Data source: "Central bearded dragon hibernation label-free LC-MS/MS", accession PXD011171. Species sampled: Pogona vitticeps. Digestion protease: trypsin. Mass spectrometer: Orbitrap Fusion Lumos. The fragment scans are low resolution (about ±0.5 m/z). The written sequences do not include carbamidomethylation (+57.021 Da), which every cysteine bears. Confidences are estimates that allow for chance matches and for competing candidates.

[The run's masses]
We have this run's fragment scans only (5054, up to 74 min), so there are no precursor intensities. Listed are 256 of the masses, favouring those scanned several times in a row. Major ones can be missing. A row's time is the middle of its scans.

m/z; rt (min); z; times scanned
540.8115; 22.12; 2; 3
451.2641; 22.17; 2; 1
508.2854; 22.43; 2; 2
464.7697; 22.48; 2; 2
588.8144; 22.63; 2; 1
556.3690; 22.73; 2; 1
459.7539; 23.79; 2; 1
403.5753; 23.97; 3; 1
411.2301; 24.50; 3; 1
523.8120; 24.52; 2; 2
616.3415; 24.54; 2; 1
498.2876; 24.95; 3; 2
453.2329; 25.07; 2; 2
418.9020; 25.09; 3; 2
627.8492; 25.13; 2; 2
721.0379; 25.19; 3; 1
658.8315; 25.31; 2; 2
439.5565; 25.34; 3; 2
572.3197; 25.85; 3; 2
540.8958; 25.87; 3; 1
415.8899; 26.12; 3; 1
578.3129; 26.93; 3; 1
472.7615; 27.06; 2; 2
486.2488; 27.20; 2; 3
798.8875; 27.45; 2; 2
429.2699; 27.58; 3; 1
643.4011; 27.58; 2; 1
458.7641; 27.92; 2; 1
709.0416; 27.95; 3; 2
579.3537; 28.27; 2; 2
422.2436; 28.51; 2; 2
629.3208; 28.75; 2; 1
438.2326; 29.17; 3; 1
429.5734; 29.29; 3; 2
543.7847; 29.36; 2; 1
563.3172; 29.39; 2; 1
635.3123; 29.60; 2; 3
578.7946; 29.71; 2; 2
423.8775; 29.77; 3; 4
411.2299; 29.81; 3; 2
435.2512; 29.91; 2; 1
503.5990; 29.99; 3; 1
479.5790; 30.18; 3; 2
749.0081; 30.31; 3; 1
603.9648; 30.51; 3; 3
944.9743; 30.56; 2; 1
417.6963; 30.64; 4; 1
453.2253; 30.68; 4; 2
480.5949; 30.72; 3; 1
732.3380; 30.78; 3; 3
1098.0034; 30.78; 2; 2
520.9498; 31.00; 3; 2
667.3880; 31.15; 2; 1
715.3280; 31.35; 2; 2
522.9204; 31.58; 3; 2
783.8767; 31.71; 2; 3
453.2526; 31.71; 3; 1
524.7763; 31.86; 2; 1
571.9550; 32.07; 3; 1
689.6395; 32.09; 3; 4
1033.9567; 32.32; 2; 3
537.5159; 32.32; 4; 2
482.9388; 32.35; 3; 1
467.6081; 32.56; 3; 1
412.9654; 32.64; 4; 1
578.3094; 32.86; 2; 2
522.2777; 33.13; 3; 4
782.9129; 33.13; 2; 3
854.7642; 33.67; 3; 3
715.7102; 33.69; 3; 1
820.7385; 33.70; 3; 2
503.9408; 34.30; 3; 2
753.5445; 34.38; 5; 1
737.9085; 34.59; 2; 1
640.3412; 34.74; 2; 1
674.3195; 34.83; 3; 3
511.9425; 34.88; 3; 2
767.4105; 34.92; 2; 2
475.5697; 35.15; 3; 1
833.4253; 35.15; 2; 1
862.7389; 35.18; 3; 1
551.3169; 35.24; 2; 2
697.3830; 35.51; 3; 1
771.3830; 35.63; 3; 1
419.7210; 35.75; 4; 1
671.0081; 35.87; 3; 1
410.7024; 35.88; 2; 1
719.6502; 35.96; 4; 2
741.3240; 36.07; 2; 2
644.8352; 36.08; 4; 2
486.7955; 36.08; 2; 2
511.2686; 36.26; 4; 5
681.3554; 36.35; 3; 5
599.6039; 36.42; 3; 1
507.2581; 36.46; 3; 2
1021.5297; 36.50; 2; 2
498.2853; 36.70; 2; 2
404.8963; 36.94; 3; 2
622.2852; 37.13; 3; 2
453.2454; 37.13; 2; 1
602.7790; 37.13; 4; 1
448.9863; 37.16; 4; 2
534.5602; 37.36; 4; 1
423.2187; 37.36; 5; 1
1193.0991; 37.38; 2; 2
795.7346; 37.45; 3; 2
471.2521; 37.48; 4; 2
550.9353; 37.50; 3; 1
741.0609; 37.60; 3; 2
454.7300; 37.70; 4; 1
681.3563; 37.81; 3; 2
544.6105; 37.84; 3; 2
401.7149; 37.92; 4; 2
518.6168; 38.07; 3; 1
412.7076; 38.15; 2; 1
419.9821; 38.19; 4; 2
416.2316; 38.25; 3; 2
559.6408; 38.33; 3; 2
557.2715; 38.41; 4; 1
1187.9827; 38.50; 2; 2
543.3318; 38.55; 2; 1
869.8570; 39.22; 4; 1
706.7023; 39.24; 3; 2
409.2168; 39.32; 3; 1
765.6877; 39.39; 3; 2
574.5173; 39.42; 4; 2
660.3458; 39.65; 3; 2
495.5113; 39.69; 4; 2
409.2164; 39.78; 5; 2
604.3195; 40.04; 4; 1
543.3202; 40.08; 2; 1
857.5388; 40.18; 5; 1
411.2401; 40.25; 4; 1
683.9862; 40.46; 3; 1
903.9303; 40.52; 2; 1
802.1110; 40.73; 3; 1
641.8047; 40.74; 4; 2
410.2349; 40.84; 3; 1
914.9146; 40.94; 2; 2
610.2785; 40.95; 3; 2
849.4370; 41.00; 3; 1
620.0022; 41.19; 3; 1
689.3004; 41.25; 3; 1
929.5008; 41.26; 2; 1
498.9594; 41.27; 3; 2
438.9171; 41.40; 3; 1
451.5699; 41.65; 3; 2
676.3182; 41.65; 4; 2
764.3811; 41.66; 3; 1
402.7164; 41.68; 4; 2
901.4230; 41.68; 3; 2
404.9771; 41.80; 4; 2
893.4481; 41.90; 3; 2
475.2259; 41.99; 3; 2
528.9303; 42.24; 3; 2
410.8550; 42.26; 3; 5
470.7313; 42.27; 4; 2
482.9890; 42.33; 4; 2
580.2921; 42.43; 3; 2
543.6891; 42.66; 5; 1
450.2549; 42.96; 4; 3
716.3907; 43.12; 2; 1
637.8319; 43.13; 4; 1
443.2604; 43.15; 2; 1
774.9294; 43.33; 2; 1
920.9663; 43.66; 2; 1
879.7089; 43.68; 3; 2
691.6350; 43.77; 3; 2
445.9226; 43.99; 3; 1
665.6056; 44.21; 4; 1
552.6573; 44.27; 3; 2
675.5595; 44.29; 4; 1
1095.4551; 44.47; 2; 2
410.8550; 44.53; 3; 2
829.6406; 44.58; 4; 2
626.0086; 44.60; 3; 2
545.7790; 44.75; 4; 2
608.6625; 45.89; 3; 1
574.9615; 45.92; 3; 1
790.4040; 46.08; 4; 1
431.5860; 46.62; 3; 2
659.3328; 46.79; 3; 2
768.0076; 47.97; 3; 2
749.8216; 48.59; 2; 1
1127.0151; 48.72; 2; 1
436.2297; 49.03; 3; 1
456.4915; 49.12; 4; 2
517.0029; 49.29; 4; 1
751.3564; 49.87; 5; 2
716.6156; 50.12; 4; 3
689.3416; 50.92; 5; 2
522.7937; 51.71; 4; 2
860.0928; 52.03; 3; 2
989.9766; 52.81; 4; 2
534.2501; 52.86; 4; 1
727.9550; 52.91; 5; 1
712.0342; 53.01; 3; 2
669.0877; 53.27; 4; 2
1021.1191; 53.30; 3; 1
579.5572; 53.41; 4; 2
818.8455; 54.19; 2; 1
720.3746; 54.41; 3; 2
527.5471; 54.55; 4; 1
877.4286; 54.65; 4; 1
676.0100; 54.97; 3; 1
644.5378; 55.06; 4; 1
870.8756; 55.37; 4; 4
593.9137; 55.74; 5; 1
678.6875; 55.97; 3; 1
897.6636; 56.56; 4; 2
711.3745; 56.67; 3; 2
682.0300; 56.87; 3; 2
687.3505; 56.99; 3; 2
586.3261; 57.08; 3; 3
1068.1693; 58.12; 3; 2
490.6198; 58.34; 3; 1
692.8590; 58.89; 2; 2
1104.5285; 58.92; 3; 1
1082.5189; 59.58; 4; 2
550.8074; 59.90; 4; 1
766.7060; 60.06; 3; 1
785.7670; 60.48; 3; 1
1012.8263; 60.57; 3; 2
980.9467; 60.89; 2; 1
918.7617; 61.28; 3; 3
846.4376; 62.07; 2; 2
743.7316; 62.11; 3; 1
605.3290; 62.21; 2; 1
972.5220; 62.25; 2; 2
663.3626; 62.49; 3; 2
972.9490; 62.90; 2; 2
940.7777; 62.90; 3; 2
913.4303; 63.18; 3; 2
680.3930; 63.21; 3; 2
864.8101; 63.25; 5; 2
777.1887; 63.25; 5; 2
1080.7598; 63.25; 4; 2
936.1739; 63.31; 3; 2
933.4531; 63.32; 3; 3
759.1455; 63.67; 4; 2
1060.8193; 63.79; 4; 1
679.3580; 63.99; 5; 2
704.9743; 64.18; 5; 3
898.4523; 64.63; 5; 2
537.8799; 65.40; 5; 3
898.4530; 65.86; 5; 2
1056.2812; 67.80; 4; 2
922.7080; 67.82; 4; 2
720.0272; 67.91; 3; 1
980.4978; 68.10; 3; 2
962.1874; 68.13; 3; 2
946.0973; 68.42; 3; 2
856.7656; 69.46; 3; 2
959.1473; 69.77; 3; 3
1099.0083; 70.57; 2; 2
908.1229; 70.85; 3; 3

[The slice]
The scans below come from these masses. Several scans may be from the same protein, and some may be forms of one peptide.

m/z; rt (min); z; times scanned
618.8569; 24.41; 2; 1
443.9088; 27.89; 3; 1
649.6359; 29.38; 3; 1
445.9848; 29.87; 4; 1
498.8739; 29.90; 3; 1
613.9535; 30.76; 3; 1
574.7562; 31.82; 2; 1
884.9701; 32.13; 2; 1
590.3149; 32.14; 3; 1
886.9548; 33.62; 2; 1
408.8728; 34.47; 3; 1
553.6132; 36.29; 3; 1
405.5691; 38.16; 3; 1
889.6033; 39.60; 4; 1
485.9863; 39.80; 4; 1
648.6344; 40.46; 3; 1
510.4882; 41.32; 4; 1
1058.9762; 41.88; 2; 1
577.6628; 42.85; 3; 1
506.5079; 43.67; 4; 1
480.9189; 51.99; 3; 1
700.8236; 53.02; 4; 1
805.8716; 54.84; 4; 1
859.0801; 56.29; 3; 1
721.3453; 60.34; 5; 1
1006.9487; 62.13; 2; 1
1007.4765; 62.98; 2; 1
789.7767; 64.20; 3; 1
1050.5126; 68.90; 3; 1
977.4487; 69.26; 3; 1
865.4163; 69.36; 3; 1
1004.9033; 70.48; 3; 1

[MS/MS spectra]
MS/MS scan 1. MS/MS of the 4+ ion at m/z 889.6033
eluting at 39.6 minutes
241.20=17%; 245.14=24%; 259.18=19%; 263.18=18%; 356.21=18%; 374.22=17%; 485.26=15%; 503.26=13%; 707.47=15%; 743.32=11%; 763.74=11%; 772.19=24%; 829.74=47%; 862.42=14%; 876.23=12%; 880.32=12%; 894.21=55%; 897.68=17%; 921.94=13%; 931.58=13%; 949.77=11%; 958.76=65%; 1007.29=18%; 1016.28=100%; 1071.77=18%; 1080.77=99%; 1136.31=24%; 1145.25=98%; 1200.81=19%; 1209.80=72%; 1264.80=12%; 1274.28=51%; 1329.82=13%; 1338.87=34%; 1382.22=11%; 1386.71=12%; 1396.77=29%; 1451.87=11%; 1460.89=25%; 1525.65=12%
Best candidate: no peptide assigned

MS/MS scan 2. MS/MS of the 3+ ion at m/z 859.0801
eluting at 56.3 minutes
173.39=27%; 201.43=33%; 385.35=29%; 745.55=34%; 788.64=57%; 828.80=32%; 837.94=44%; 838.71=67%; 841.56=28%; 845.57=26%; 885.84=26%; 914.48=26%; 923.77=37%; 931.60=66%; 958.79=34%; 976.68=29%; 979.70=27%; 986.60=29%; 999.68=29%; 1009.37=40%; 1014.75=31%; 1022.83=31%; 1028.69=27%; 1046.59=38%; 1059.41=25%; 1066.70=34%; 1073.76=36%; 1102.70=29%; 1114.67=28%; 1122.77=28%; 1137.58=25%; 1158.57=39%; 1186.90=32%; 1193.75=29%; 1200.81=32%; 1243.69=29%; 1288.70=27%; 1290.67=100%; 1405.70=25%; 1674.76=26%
Best candidate: SLELSSLGNPGDDPFDGESLGKQGR
Match confidence: 99%
Labelled peaks: 1290.67 y12, 931.60 y9, 837.94 y16^2+, 1046.59 y10, 923.77 y18^2+, 745.55 y7, 1014.75 y20-H2O^2+, 1193.75 y11, 1114.67 y22-H2O^2+, 1028.69 y10-H2O, 914.48 y18-H2O^2+ or y9-NH3, 1674.76 y16, 1405.70 y13

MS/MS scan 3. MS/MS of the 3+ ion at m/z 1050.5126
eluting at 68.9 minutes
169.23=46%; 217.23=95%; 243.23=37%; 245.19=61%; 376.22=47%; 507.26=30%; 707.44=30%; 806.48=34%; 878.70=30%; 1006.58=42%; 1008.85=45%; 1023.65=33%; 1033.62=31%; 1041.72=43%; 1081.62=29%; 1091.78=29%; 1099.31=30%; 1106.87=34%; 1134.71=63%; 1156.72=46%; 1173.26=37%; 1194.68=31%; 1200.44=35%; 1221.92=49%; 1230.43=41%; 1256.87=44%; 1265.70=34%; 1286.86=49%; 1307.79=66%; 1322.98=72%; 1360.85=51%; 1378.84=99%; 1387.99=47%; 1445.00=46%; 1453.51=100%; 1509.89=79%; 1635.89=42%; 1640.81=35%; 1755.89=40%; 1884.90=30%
Best candidate: IMGEFEVAEQPEQKINKGADLLAMMDEL
Match confidence: 90%
Labelled peaks: 1453.51 y26^2+, 1378.84 b25-H2O^2+, 217.23 a2, 1509.89 b27^2+, 1134.71 b10, 245.19 b2, 1286.86 y23^2+, 1387.99 b25^2+, 376.22 y3, 1008.85 y18^2+, 1256.87 b23^2+, 1041.72 b19-H2O^2+, 1006.58 b9, 806.48 b7, 707.44 b6, 1099.31 b20-H2O^2+, 507.26 y4

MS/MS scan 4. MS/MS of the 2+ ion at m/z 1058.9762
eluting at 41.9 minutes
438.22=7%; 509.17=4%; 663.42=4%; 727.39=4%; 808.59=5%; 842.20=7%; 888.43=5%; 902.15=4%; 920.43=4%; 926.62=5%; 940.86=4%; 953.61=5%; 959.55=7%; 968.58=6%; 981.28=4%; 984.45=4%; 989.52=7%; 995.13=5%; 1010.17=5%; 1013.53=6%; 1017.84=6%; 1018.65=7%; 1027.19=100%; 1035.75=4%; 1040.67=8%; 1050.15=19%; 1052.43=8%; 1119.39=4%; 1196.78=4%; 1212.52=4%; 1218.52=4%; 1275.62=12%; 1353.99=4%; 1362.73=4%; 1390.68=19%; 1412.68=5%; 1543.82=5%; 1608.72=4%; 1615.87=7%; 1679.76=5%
Best candidate: AKLAEQAERYDDM(ox)AACMK
Match confidence: 90%
Labelled peaks: 1390.68 b12, 1050.15 p-H2O^2+, 1275.62 b11, 438.22 y3, 959.55 y16^2+, 842.20 y7, 1679.76 b15, 1362.73 a12, 727.39 y6, 509.17 y4, 920.43 b16^2+, 1608.72 b14

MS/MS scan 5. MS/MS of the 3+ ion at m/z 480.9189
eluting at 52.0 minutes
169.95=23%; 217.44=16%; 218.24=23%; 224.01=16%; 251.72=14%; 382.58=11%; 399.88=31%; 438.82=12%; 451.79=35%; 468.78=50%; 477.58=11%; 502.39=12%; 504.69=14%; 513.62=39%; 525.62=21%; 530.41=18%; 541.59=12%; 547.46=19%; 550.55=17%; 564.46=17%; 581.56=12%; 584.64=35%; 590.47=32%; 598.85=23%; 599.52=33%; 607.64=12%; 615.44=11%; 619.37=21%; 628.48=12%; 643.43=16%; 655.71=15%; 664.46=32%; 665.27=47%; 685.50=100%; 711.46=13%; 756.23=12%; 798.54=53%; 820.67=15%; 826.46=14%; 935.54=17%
Best candidate: IMFNHIGDGALPR
Match confidence: 99%
Labelled peaks: 685.50 y7, 798.54 y8, 513.62 y5, 664.46 y12^2+, 399.88 y8^2+, 598.85 y11^2+, 525.62 y10^2+, 935.54 y9, 643.43 b5, 628.48 y6, 615.44 a5

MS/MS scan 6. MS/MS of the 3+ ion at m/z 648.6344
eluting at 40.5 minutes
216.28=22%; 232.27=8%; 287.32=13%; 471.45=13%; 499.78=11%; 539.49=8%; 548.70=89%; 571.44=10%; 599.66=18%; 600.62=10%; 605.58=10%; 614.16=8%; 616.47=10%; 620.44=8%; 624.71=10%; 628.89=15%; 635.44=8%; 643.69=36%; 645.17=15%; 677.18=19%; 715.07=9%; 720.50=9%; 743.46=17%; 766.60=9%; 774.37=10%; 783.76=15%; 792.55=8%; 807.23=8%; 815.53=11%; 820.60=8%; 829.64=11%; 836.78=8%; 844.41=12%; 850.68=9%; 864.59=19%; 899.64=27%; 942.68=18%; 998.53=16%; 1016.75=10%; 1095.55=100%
Best candidate: SQASSMGSLPGPTTAHSDGR
Match confidence: 99%
Labelled peaks: 1095.55 y11, 548.70 y11^2+, 216.28 b2, 677.18 y14^2+, 743.46 y7, 998.53 y10, 287.32 b3, 471.45 y9^2+, 844.41 y8, 829.64 y17^2+, 499.78 y10^2+, 571.44 y5, 820.60 y17-H2O^2+, 539.49 y11-H2O^2+, 232.27 y2

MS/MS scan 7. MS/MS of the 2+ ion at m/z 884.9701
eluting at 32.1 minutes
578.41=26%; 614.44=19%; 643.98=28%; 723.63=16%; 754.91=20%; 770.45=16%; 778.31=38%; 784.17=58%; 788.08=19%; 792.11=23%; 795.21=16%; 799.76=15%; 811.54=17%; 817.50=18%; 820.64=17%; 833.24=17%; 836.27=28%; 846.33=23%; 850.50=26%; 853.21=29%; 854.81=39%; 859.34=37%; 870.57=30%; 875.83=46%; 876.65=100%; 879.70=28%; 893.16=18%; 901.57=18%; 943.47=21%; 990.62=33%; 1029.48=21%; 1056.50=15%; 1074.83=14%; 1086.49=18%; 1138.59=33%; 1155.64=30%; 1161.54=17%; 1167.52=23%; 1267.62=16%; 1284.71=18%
Best candidate: SVGKIEPSSQSPGRSPR
Match confidence: 60%
Labelled peaks: 875.83 p-H2O^2+, 1155.64 y11, 578.41 y11^2+, 792.11 y15^2+, 614.44 b6, 1284.71 y12, 1267.62 y12-NH3

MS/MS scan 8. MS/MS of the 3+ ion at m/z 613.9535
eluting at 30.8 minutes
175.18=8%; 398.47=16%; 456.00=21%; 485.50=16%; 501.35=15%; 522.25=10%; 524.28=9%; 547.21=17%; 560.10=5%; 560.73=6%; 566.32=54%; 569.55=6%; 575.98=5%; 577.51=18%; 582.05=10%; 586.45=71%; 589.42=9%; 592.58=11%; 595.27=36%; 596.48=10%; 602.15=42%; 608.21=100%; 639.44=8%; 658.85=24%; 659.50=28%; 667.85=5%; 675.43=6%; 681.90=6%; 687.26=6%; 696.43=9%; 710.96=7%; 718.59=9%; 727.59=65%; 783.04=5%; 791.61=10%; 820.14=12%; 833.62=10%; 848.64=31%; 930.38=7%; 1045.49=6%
Best candidate: GSGGQHYNEDRHVVER
Match confidence: 99%
Labelled peaks: 608.21 p-H2O^3+, 727.59 y11^2+, 566.32 y14^3+, 595.27 y15^3+, 848.64 y14^2+, 658.85 y10^2+, 456.00 y7^2+, 577.51 y9^2+, 547.21 y13^3+, 485.50 y11^3+, 398.47 y6^2+, 820.14 y13^2+, 833.62 b15^2+, 791.61 y12^2+, 524.28 b6, 175.18 y1, 639.44 y5, 930.38 b9, 1045.49 b10, 687.26 b7

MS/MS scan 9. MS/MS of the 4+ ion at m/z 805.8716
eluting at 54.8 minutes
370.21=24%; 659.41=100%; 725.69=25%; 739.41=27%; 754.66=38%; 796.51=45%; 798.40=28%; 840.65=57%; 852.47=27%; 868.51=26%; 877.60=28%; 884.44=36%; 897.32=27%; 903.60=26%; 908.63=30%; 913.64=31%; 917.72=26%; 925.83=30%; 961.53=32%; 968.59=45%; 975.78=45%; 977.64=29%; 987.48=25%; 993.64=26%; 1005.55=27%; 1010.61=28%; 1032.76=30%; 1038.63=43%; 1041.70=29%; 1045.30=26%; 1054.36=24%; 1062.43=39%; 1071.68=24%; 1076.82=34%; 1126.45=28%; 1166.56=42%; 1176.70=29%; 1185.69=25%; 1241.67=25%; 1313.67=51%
Best candidate: NKDAYFLSAEECITAGHFQNQHPNICR
Match confidence: 99%
Labelled peaks: 659.41 y5, 840.65 y14^2+, 1313.67 y10, 796.51 y6, 1038.63 y8, 1166.56 y9, 754.66 y12^2+, 1032.76 y17-H2O^2+, 1041.70 y17^2+, 1010.61 b9, 739.41 b6, 897.32 y15^2+, 852.47 b7, 993.64 y25^3+ or b9-NH3, 1241.67 y21^2+, 370.21 b6^2+

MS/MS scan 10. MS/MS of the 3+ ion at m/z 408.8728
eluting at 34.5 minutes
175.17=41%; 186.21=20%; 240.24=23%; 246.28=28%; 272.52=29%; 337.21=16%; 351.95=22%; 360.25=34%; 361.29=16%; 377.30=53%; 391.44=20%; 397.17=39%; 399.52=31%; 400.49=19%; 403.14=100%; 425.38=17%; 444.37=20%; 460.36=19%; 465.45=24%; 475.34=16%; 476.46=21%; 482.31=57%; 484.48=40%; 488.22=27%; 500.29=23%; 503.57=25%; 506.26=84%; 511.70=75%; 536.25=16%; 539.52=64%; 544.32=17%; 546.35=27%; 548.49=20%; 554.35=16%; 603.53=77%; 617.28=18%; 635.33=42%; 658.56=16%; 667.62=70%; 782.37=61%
Best candidate: EKGKFEEMAR
Match confidence: 99%
Labelled peaks: 403.14 p-H2O^3+, 506.26 y4, 782.37 y6, 377.30 y3, 635.33 y5, 175.17 y1, 484.48 y8^2+, 360.25 b6^2+, 246.28 y2, 488.22 y4-H2O, 548.49 y9^2+, 617.28 y5-H2O, 475.34 y8-H2O^2+

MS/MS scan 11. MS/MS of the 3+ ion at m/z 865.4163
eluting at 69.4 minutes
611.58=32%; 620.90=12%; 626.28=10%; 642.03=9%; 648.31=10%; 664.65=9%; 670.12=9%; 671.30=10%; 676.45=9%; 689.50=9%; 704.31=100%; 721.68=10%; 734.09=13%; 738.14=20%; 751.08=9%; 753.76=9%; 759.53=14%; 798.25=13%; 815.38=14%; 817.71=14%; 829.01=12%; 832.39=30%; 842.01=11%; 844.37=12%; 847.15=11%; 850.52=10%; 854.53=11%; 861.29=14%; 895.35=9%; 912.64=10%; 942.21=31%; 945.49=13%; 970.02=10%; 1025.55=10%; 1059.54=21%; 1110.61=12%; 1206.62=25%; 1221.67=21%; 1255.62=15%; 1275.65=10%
Best candidate: STLNPVWNESFIFNLQPGDMER
Match confidence: 90%
Labelled peaks: 704.31 y6, 832.39 y7, 1206.62 y10, 1059.54 y9, 759.53 b13-H2O^2+, 815.38 y7-NH3, 945.49 y8, 734.09 y12^2+, 842.01 y14^2+, 1275.65 b11

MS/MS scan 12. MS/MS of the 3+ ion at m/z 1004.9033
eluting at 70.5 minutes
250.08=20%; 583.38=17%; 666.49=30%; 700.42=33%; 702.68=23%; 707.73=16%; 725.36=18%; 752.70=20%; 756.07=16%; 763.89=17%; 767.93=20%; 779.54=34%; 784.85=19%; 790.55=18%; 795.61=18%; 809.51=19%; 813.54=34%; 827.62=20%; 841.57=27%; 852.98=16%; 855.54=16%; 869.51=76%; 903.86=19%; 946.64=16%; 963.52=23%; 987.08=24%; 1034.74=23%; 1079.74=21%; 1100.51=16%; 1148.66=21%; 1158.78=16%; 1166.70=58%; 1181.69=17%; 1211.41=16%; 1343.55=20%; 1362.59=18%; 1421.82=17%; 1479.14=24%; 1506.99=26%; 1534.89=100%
Best candidate: RGSLSPTGLPLSPTGLPLSPTGILPSPTSLV
Match confidence: 90%
Labelled peaks: 1534.89 b16, 869.51 b9, 1166.70 b12, 813.54 y8, 700.42 y7, 841.57 a9, 702.68 b15-H2O^2+, 1079.74 b11, 767.93 b16^2+, 1421.82 b15, 1181.69 y12, 1100.51 b23^2+

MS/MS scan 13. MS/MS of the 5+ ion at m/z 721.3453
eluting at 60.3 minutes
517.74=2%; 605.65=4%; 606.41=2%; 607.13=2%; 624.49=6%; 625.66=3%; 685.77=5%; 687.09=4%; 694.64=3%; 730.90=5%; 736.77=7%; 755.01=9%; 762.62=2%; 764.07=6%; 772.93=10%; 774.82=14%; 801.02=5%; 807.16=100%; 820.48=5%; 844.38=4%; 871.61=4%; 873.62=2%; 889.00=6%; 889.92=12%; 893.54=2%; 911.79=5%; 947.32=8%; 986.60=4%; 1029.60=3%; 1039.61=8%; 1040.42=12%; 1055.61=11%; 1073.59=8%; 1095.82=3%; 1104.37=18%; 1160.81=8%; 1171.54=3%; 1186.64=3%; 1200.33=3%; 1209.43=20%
Best candidate: SGRDTPASVDSIPLEWDHDYDLSRDLETAVSR
Match confidence: 90%
Labelled peaks: 1209.43 y20^2+, 1104.37 y18^2+, 1040.42 b19^2+, 1055.61 b11-H2O, 1039.61 y17^2+, 1073.59 b11, 1160.81 y19^2+, 889.00 y15^2+, 820.48 y14^2+, 986.60 b10, 871.61 b9, 1186.64 b12

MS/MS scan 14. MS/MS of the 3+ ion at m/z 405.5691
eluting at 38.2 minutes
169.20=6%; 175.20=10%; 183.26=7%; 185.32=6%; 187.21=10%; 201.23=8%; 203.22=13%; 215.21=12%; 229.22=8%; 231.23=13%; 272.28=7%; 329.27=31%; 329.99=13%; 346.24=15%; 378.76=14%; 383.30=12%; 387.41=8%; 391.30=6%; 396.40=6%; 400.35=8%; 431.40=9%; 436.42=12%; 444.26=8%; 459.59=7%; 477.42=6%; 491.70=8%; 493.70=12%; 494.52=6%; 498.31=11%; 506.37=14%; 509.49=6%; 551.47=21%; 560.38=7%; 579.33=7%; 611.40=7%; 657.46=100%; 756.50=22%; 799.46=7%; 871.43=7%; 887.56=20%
Best candidate: no confident match

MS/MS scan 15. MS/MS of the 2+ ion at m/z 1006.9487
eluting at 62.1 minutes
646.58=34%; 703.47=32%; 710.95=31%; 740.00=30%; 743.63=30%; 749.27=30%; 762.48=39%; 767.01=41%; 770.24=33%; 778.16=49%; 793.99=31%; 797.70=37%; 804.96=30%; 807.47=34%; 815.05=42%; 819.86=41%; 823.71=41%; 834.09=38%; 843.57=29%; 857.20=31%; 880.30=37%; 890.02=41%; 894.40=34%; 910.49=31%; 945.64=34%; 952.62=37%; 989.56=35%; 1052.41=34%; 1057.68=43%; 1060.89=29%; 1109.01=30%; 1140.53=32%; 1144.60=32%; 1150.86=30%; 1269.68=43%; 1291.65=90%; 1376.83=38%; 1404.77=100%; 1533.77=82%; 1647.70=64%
Best candidate: LLEECVERDFIENMES
Match confidence: 99%
Labelled peaks: 1404.77 b11, 1291.65 b10, 1533.77 b12, 1647.70 b13, 1269.68 y10, 1144.60 b9, 1140.53 y9

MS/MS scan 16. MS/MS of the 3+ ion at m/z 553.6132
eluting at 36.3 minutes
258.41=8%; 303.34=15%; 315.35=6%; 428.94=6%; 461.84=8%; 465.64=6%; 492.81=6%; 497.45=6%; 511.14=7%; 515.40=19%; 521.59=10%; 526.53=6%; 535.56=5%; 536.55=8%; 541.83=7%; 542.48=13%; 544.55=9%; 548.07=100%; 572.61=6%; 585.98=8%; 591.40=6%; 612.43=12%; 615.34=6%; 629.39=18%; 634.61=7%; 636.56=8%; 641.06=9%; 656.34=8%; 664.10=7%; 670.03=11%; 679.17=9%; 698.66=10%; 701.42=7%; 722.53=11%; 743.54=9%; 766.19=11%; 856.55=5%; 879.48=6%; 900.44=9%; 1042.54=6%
Best candidate: QSSWKGEGGINPDKR
Match confidence: 99%
Labelled peaks: 548.07 p-H2O^3+, 515.40 y4, 629.39 y5, 303.34 y2, 612.43 y5-NH3 or b12-H2O^2+, 722.53 y13^2+, 670.03 b13-H2O^2+ or y12-H2O^2+, 766.19 y14^2+, 679.17 y12^2+ or b13^2+, 900.44 b9-NH3, 258.41 y4^2+, 656.34 b6-H2O, 585.98 y11^2+, 511.14 y14^3+, 315.35 y5^2+, 497.45 y4-H2O, 428.94 y8^2+, 1042.54 y10, 856.55 y8

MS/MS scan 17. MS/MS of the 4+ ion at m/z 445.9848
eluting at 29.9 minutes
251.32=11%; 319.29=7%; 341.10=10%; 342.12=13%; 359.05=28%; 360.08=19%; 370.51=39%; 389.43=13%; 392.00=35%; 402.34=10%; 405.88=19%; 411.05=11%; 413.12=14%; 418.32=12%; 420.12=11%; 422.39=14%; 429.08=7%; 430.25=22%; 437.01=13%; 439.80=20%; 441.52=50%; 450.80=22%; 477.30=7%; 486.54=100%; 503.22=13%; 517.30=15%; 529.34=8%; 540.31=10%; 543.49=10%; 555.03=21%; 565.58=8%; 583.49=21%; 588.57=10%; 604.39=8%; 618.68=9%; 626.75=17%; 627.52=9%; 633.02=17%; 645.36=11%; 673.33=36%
Best candidate: SGREVSGHAVRGAPTGSR
Match confidence: 99%
Labelled peaks: 486.54 y10^2+, 370.51 y11^3+, 673.33 b7, 430.25 b4, 450.80 y9^2+, 583.49 y12^2+, 555.03 y11^2+, 405.88 b8^2+, 626.75 y13^2+, 633.02 b13^2+, 517.30 y5, 645.36 y7, 420.12 y4, 529.34 b5, 565.58 y17^3+, 319.29 y3, 477.30 y10-H2O^2+

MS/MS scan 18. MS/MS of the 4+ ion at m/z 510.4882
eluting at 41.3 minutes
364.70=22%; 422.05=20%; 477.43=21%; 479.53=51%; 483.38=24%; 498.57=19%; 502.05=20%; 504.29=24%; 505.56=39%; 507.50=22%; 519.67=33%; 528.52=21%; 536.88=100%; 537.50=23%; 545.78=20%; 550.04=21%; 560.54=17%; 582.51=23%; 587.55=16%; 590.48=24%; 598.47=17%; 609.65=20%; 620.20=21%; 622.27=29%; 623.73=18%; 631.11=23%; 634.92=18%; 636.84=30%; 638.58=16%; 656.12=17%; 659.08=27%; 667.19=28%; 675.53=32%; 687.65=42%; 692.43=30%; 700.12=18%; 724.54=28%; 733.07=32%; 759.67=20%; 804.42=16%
Best candidate: MKLMADNYDDDHLKSSR
Match confidence: 99%
Labelled peaks: 536.88 y9^2+, 479.53 y8^2+, 675.53 y11^2+, 733.07 y12^2+, 504.29 b4, 590.48 y5, 477.43 y4, 804.42 b7

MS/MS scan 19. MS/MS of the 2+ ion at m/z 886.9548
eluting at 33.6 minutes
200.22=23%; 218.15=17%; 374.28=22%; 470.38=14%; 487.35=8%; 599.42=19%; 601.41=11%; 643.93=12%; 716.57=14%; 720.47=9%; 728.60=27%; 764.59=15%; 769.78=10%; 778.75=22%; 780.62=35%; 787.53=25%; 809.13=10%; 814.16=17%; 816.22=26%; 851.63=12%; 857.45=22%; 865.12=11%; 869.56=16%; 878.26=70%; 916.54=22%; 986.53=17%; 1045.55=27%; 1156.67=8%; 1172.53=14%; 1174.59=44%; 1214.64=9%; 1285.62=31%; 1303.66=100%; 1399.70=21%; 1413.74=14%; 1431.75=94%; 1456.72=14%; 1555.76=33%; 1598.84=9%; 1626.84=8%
Best candidate: AAAKKEEEEGENLGVAK
Match confidence: 99%
Labelled peaks: 1303.66 y12, 1431.75 y13, 878.26 p-H2O^2+, 1174.59 y11, 780.62 y14^2+, 1555.76 b15, 1285.62 y12-H2O, 1045.55 y10, 816.22 y15^2+, 787.53 y8, 200.22 y2-H2O, 916.54 y9, 374.28 y4, 857.45 b8, 1399.70 b13, 599.42 b6, 814.16 b16^2+, 986.53 b9, 218.15 y2, 1172.53 b11, 470.38 b5, 1456.72 b14, 1413.74 y13-H2O, 716.57 y13^2+, 851.63 y16^2+, 601.41 y6, 1598.84 a16, 487.35 y5, 1156.67 y11-H2O, 1626.84 b16

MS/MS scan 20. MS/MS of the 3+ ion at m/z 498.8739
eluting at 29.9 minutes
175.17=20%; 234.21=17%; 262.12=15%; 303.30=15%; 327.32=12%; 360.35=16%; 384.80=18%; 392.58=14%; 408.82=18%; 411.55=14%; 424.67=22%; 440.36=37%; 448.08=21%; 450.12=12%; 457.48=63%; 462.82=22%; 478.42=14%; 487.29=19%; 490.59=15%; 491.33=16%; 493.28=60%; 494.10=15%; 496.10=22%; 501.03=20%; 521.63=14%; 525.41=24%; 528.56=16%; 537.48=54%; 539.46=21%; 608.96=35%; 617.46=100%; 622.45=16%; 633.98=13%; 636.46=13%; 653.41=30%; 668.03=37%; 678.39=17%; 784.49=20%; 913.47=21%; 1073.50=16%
Best candidate: CTCCEMNVHKR
Match confidence: 99%
Labelled peaks: 617.46 y9^2+, 457.48 y7^2+, 493.28 p-H2O^3+, 537.48 y8^2+, 440.36 y3, 668.03 y10^2+, 653.41 y5, 539.46 y4, 913.47 y7, 175.17 y1, 784.49 y6, 234.21 a2, 528.56 b8^2+ or y8-H2O^2+, 1073.50 y8, 262.12 b2, 303.30 y2, 327.32 y5^2+

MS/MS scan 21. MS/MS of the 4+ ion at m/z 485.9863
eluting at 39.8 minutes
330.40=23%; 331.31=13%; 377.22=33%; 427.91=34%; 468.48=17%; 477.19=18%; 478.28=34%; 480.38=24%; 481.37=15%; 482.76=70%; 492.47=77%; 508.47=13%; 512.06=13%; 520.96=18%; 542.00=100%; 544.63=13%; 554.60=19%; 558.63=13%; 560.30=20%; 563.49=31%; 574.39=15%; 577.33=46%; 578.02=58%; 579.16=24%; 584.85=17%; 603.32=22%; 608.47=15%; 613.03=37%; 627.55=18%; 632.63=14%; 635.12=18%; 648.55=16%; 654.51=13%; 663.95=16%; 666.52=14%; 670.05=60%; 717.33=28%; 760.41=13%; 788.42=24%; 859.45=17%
Best candidate: GRYPEGGAAVESSSFDRR
Match confidence: 99%
Labelled peaks: 542.00 y9^2+, 492.47 y8^2+, 670.05 y13^2+, 577.33 y10^2+, 613.03 y11^2+, 427.91 y7^2+ or y12^3+, 377.22 b3, 717.33 b7, 788.42 b8, 603.32 b5, 859.45 b9, 760.41 a8, 544.63 b11^2+

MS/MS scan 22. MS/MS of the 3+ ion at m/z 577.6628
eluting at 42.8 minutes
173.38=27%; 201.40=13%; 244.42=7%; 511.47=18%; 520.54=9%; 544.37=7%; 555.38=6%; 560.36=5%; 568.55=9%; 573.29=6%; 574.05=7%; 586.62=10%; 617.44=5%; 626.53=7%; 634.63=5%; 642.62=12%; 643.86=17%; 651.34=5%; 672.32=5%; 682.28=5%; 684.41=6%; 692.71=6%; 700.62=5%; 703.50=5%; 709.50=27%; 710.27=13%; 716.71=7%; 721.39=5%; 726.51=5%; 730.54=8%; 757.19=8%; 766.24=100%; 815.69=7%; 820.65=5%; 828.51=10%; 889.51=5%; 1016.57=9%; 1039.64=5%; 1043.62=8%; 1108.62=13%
Best candidate: TVIMDKSKGEPVISVK
Match confidence: 99%
Labelled peaks: 766.24 y14^2+, 709.50 y13^2+, 173.38 a2, 201.40 b2, 642.62 y6, 828.51 y8, 586.62 y11^2+, 1043.62 y10, 544.37 y15^3+, 815.69 y15^2+, 560.36 b5

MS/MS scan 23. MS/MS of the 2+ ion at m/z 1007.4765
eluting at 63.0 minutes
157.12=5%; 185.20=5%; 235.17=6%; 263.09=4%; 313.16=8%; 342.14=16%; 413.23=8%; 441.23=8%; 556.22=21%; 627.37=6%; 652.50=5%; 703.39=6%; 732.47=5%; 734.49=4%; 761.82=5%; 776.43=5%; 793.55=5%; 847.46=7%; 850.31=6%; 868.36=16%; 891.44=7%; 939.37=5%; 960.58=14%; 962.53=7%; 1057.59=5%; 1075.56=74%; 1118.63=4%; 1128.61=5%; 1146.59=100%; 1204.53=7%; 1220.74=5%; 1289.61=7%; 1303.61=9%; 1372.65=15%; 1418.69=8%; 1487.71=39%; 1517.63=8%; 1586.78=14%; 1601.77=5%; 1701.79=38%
Best candidate: AIVEYRDLDAPEDVDFF
Match confidence: 99%
Labelled peaks: 1146.59 b10, 1075.56 b9, 1487.71 b13, 1701.79 b15, 868.36 y7, 1372.65 b12, 1586.78 b14, 960.58 b8, 313.16 y2, 413.23 b4, 847.46 b7, 850.31 y7-H2O, 732.47 b6, 1057.59 b9-H2O, 1128.61 b10-H2O, 1601.77 y13, 185.20 b2, 939.37 y8, 157.12 a2, 1118.63 a10

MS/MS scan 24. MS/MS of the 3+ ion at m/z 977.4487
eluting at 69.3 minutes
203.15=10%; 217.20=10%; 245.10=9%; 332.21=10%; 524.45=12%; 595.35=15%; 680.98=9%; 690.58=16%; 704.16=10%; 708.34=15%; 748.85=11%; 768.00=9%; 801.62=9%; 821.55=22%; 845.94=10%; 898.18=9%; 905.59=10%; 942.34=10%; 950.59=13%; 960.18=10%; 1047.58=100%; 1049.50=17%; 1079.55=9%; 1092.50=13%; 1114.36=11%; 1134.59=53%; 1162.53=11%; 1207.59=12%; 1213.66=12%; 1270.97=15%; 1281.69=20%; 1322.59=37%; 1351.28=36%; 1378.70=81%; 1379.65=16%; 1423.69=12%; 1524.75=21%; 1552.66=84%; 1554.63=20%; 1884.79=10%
Best candidate: MVCDVVSRMEDTEPFSPELLSAMMR
Match confidence: 99%
Labelled peaks: 1047.58 y9, 1552.66 b13, 1378.70 y12 or b24^2+, 1134.59 y10, 1322.59 b11, 821.55 y7, 1281.69 y11, 708.34 y6, 595.35 y5, 1270.97 y22^2+, 950.59 y8, 524.45 y9^2+, 1207.59 b10, 1423.69 b12, 1114.36 y19^2+, 942.34 b16^2+, 203.15 a2, 768.00 b13-H2O^2+, 680.98 y12-H2O^2+

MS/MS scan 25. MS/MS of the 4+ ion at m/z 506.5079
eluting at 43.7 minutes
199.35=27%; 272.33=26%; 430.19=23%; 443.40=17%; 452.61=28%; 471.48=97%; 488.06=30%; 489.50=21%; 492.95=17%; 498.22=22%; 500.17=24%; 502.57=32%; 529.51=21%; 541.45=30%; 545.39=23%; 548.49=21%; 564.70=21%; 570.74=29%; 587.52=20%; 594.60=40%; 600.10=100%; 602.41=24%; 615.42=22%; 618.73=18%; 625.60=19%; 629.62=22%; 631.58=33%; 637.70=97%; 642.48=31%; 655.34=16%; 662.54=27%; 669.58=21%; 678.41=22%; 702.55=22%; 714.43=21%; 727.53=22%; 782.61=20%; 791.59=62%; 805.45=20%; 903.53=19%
Best candidate: LLSKEESFDAPKNYEPR
Match confidence: 99%
Labelled peaks: 600.10 y15^3+ or b11-H2O^2+, 637.70 y16^3+, 791.59 y13^2+, 488.06 y8^2+, 570.74 y14^3+, 662.54 y11^2+, 272.33 y2, 545.39 y9^2+, 678.41 y5, 903.53 y7, 618.73 y10^2+

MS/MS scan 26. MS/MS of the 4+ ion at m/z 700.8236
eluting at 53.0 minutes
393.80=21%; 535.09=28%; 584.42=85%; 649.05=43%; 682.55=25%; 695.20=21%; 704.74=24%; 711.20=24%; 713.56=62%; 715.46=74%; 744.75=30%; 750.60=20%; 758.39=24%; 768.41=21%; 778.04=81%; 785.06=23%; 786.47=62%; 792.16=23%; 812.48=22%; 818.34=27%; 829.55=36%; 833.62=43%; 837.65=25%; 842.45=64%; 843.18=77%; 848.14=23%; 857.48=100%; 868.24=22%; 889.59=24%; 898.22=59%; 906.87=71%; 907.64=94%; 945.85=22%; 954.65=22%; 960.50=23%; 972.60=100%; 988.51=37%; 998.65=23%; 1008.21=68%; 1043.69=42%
Best candidate: RLDGAAMAAMEEEEEVAQDRAQHSR
Match confidence: 90%
Labelled peaks: 972.60 y16^2+, 857.48 b9, 584.42 b6, 778.04 y13^2+, 715.46 b7, 906.87 y15^2+, 1008.21 y17^2+, 842.45 y14^2+, 713.56 y12^2+, 786.47 b8, 649.05 y11^2+ or y16^3+, 1043.69 y18^2+, 988.51 b10, 535.09 y9^2+, 960.50 a10, 393.80 b8^2+, 768.41 b8-H2O

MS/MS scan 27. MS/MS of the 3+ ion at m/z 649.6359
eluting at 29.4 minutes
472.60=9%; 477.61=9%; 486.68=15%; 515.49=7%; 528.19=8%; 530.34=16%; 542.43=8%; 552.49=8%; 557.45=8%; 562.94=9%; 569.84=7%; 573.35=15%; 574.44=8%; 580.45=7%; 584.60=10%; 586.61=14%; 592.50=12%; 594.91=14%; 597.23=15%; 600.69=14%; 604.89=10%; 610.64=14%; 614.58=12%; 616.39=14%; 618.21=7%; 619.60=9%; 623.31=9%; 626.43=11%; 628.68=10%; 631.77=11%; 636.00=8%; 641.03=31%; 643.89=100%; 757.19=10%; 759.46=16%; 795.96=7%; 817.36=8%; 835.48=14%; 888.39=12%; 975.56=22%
Best candidate: STRGGSDSSHSEGQSALQR
Match confidence: 90%
Labelled peaks: 975.56 y9, 759.46 y7, 530.34 b11^2+, 486.68 b10^2+, 835.48 b9, 594.91 b12^2+, 600.69 y11^2+, 888.39 y8, 623.31 b13^2+, 528.19 b6-H2O, 817.36 b9-H2O

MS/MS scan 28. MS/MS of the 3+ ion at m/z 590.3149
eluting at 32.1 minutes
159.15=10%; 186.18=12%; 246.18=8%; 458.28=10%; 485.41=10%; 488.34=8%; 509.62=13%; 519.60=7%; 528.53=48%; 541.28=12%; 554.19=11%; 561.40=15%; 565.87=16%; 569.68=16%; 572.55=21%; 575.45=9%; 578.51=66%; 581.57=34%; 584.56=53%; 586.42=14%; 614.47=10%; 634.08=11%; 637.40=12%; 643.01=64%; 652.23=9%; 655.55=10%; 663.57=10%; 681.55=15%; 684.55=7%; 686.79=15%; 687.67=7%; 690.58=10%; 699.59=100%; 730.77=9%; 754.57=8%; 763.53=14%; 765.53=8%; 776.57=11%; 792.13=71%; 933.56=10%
Best candidate: SVGKIEPSSQSPGRSPR
Match confidence: 90%
Labelled peaks: 699.59 y13^2+, 792.13 y15^2+, 578.51 y11^2+, 643.01 y12^2+, 584.56 p-H2O^3+, 528.53 y15^3+, 572.55 y5, 561.40 y16^3+, 586.42 a6, 763.53 y14^2+, 509.62 y14^3+, 159.15 a2, 614.47 b6, 690.58 y13-H2O^2+, 485.41 b5, 754.57 y14-H2O^2+

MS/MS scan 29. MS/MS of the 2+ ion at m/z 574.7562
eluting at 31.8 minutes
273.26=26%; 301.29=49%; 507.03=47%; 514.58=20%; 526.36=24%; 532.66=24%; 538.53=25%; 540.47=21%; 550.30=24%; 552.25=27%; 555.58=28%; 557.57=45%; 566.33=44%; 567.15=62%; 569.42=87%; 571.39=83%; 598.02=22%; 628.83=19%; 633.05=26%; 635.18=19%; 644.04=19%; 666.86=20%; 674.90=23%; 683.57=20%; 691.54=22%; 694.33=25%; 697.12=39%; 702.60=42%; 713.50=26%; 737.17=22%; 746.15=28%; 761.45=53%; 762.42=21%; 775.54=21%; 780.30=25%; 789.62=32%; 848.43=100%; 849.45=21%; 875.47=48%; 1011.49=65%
Best candidate: HYSPVECEK
Match confidence: 80%
Labelled peaks: 848.43 y7, 1011.49 y8, 761.45 y6, 301.29 b2, 713.50 b6, 273.26 a2, 849.45 y7 iso1, 762.42 y6 iso1

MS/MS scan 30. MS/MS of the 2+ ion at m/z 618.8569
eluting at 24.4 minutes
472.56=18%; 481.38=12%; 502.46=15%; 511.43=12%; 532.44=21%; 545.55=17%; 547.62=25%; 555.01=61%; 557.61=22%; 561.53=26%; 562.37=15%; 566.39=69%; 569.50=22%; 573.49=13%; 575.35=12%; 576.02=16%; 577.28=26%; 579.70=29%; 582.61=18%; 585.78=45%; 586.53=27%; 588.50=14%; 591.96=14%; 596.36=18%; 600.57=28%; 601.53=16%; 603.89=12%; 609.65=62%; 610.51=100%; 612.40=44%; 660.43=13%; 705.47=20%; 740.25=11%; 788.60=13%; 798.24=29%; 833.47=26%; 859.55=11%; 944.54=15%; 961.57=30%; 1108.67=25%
Best candidate: unidentified

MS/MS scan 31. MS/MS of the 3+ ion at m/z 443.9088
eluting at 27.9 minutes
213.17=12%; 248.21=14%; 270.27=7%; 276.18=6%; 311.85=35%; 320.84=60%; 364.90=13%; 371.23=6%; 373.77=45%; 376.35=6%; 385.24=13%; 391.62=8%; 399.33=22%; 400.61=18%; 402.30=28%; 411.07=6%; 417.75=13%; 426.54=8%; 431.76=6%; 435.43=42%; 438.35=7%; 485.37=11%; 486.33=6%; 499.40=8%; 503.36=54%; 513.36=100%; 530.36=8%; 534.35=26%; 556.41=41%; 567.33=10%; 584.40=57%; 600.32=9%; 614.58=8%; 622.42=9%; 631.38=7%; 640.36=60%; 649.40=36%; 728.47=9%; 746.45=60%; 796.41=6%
Best candidate: RLENAPDSAKTK
Match confidence: 99%
Labelled peaks: 513.36 b4, 746.45 y7, 584.40 b5, 373.77 y7^2+, 556.41 a5, 649.40 y6, 534.35 y5, 399.33 b3, 248.21 y2, 364.90 y7-H2O^2+, 485.37 a4, 567.33 b5-NH3, 728.47 y7-H2O, 270.27 b2, 631.38 y6-H2O, 796.41 b7, 371.23 a3, 376.35 y3

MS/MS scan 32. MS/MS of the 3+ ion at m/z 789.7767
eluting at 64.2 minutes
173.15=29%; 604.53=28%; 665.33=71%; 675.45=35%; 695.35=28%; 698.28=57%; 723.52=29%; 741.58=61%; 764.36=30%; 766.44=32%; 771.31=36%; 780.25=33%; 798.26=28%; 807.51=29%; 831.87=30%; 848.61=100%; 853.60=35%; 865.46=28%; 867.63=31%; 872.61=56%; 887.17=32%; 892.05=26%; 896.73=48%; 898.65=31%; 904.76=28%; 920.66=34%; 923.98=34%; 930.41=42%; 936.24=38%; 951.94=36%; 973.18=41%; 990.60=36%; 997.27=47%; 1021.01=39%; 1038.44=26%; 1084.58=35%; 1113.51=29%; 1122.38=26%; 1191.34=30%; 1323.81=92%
Best candidate: SLSSPTVTLSAPLEALVKDSPVR
Match confidence: 90%
Labelled peaks: 848.61 y16^2+, 1323.81 y12, 665.33 y19^3+, 741.58 y14^2+, 698.28 y13^2+, 997.27 y19^2+, 1084.58 y21^2+, 723.52 y21^3+, 173.15 a2, 1113.51 y10, 798.26 y15^2+, 1038.44 b21-H2O^2+

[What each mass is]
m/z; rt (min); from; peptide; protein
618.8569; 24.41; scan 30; unlabelled; -
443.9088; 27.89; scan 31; RLENAPDSAKTK; ERC1
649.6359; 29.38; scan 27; STRGGSDSSHSEGQSALQR; SYNE1
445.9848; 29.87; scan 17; SGREVSGHAVRGAPTGSR; SLTM
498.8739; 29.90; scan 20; CTCCEMNVHKR; PRKCG
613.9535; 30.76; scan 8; GSGGQHYNEDRHVVER; SLTM
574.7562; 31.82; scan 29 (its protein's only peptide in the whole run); HYSPVECEK (uncertain); DLG2, if the peptide is right (rests on one peptide)
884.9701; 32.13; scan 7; SVGKIEPSSQSPGRSPR (uncertain); ERC1, if the peptide is right
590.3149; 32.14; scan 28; SVGKIEPSSQSPGRSPR; ERC1
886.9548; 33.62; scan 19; AAAKKEEEEGENLGVAK; Scaffold attachment factor B1-like isoform X1 (A0A6J0TMR0)
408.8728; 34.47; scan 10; EKGKFEEMAR; HMGB1
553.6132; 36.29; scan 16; QSSWKGEGGINPDKR; SLTM
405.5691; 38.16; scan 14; unlabelled; -
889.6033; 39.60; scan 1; unlabelled; -
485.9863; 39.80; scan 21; GRYPEGGAAVESSSFDRR; SLTM
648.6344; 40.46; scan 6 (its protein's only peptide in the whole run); SQASSMGSLPGPTTAHSDGR; GSK3A (rests on one peptide)
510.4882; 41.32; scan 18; MKLMADNYDDDHLKSSR; ERC1
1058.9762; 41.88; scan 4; AKLAEQAERYDDM(ox)AACMK; YWHAZ
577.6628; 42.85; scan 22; TVIMDKSKGEPVISVK; Scaffold attachment factor B1-like isoform X1 (A0A6J0TMR0)
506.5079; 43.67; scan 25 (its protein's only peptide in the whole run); LLSKEESFDAPKNYEPR; TJP2 (rests on one peptide)
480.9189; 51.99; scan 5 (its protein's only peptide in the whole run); IMFNHIGDGALPR; DOCK4 (rests on one peptide)
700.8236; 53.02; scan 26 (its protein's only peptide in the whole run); RLDGAAMAAMEEEEEVAQDRAQHSR; FARP1 (rests on one peptide)
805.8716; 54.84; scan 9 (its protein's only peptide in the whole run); NKDAYFLSAEECITAGHFQNQHPNICR; NPLOC4 (rests on one peptide)
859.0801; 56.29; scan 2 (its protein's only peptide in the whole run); SLELSSLGNPGDDPFDGESLGKQGR; MTMR3 (rests on one peptide)
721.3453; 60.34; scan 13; SGRDTPASVDSIPLEWDHDYDLSRDLETAVSR; SYNE1
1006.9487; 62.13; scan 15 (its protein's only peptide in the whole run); LLEECVERDFIENMES; DOP1B (rests on one peptide)
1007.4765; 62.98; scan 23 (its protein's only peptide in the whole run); AIVEYRDLDAPEDVDFF; SRRT (rests on one peptide)
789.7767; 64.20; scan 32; SLSSPTVTLSAPLEALVKDSPVR; NEDD4L
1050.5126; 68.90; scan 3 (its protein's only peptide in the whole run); IMGEFEVAEQPEQKINKGADLLAMMDEL; OSCP1 (rests on one peptide)
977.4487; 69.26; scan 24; MVCDVVSRMEDTEPFSPELLSAMMR; GNAO1
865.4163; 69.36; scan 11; STLNPVWNESFIFNLQPGDMER; PRKCG
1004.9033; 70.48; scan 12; RGSLSPTGLPLSPTGLPLSPTGILPSPTSLV; PRKCG

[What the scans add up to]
- Scans 8, 16, 17 and 21: 4 peptides of SAFB-like transcription modulator isoform X1 (SLTM, A0A6J0SVM1). These scans cover residues 788-805, 891-905, 914-931 and 950-965 of its 1042 residues.
- Scans 11, 12 and 20: 3 peptides of Protein kinase C (PRKCG, A0A6J0TJ28). These scans cover residues 130-140, 216-237 and 676-706 of its 706 residues.
- Scans 13 and 27: 2 peptides of Nesprin-1 isoform X1 (SYNE1, A0ABM5G0X3). These scans cover residues 8273-8304 and 8744-8762 of its 8824 residues.
- Scans 18, 28 and 31: 3 peptides of ELKS/Rab6-interacting/CAST family member 1 isoform X1 (ERC1, A0ABM5GE60). These scans cover residues 7-23, 367-378 and 995-1011 of its 1131 residues. Scan 7 may belong here too.
- Scans 19 and 22: 2 peptides of Scaffold attachment factor B1-like isoform X1 (LOC110079251, A0A6J0TMR0). These scans cover residues 340-356 and 619-634 of its 967 residues.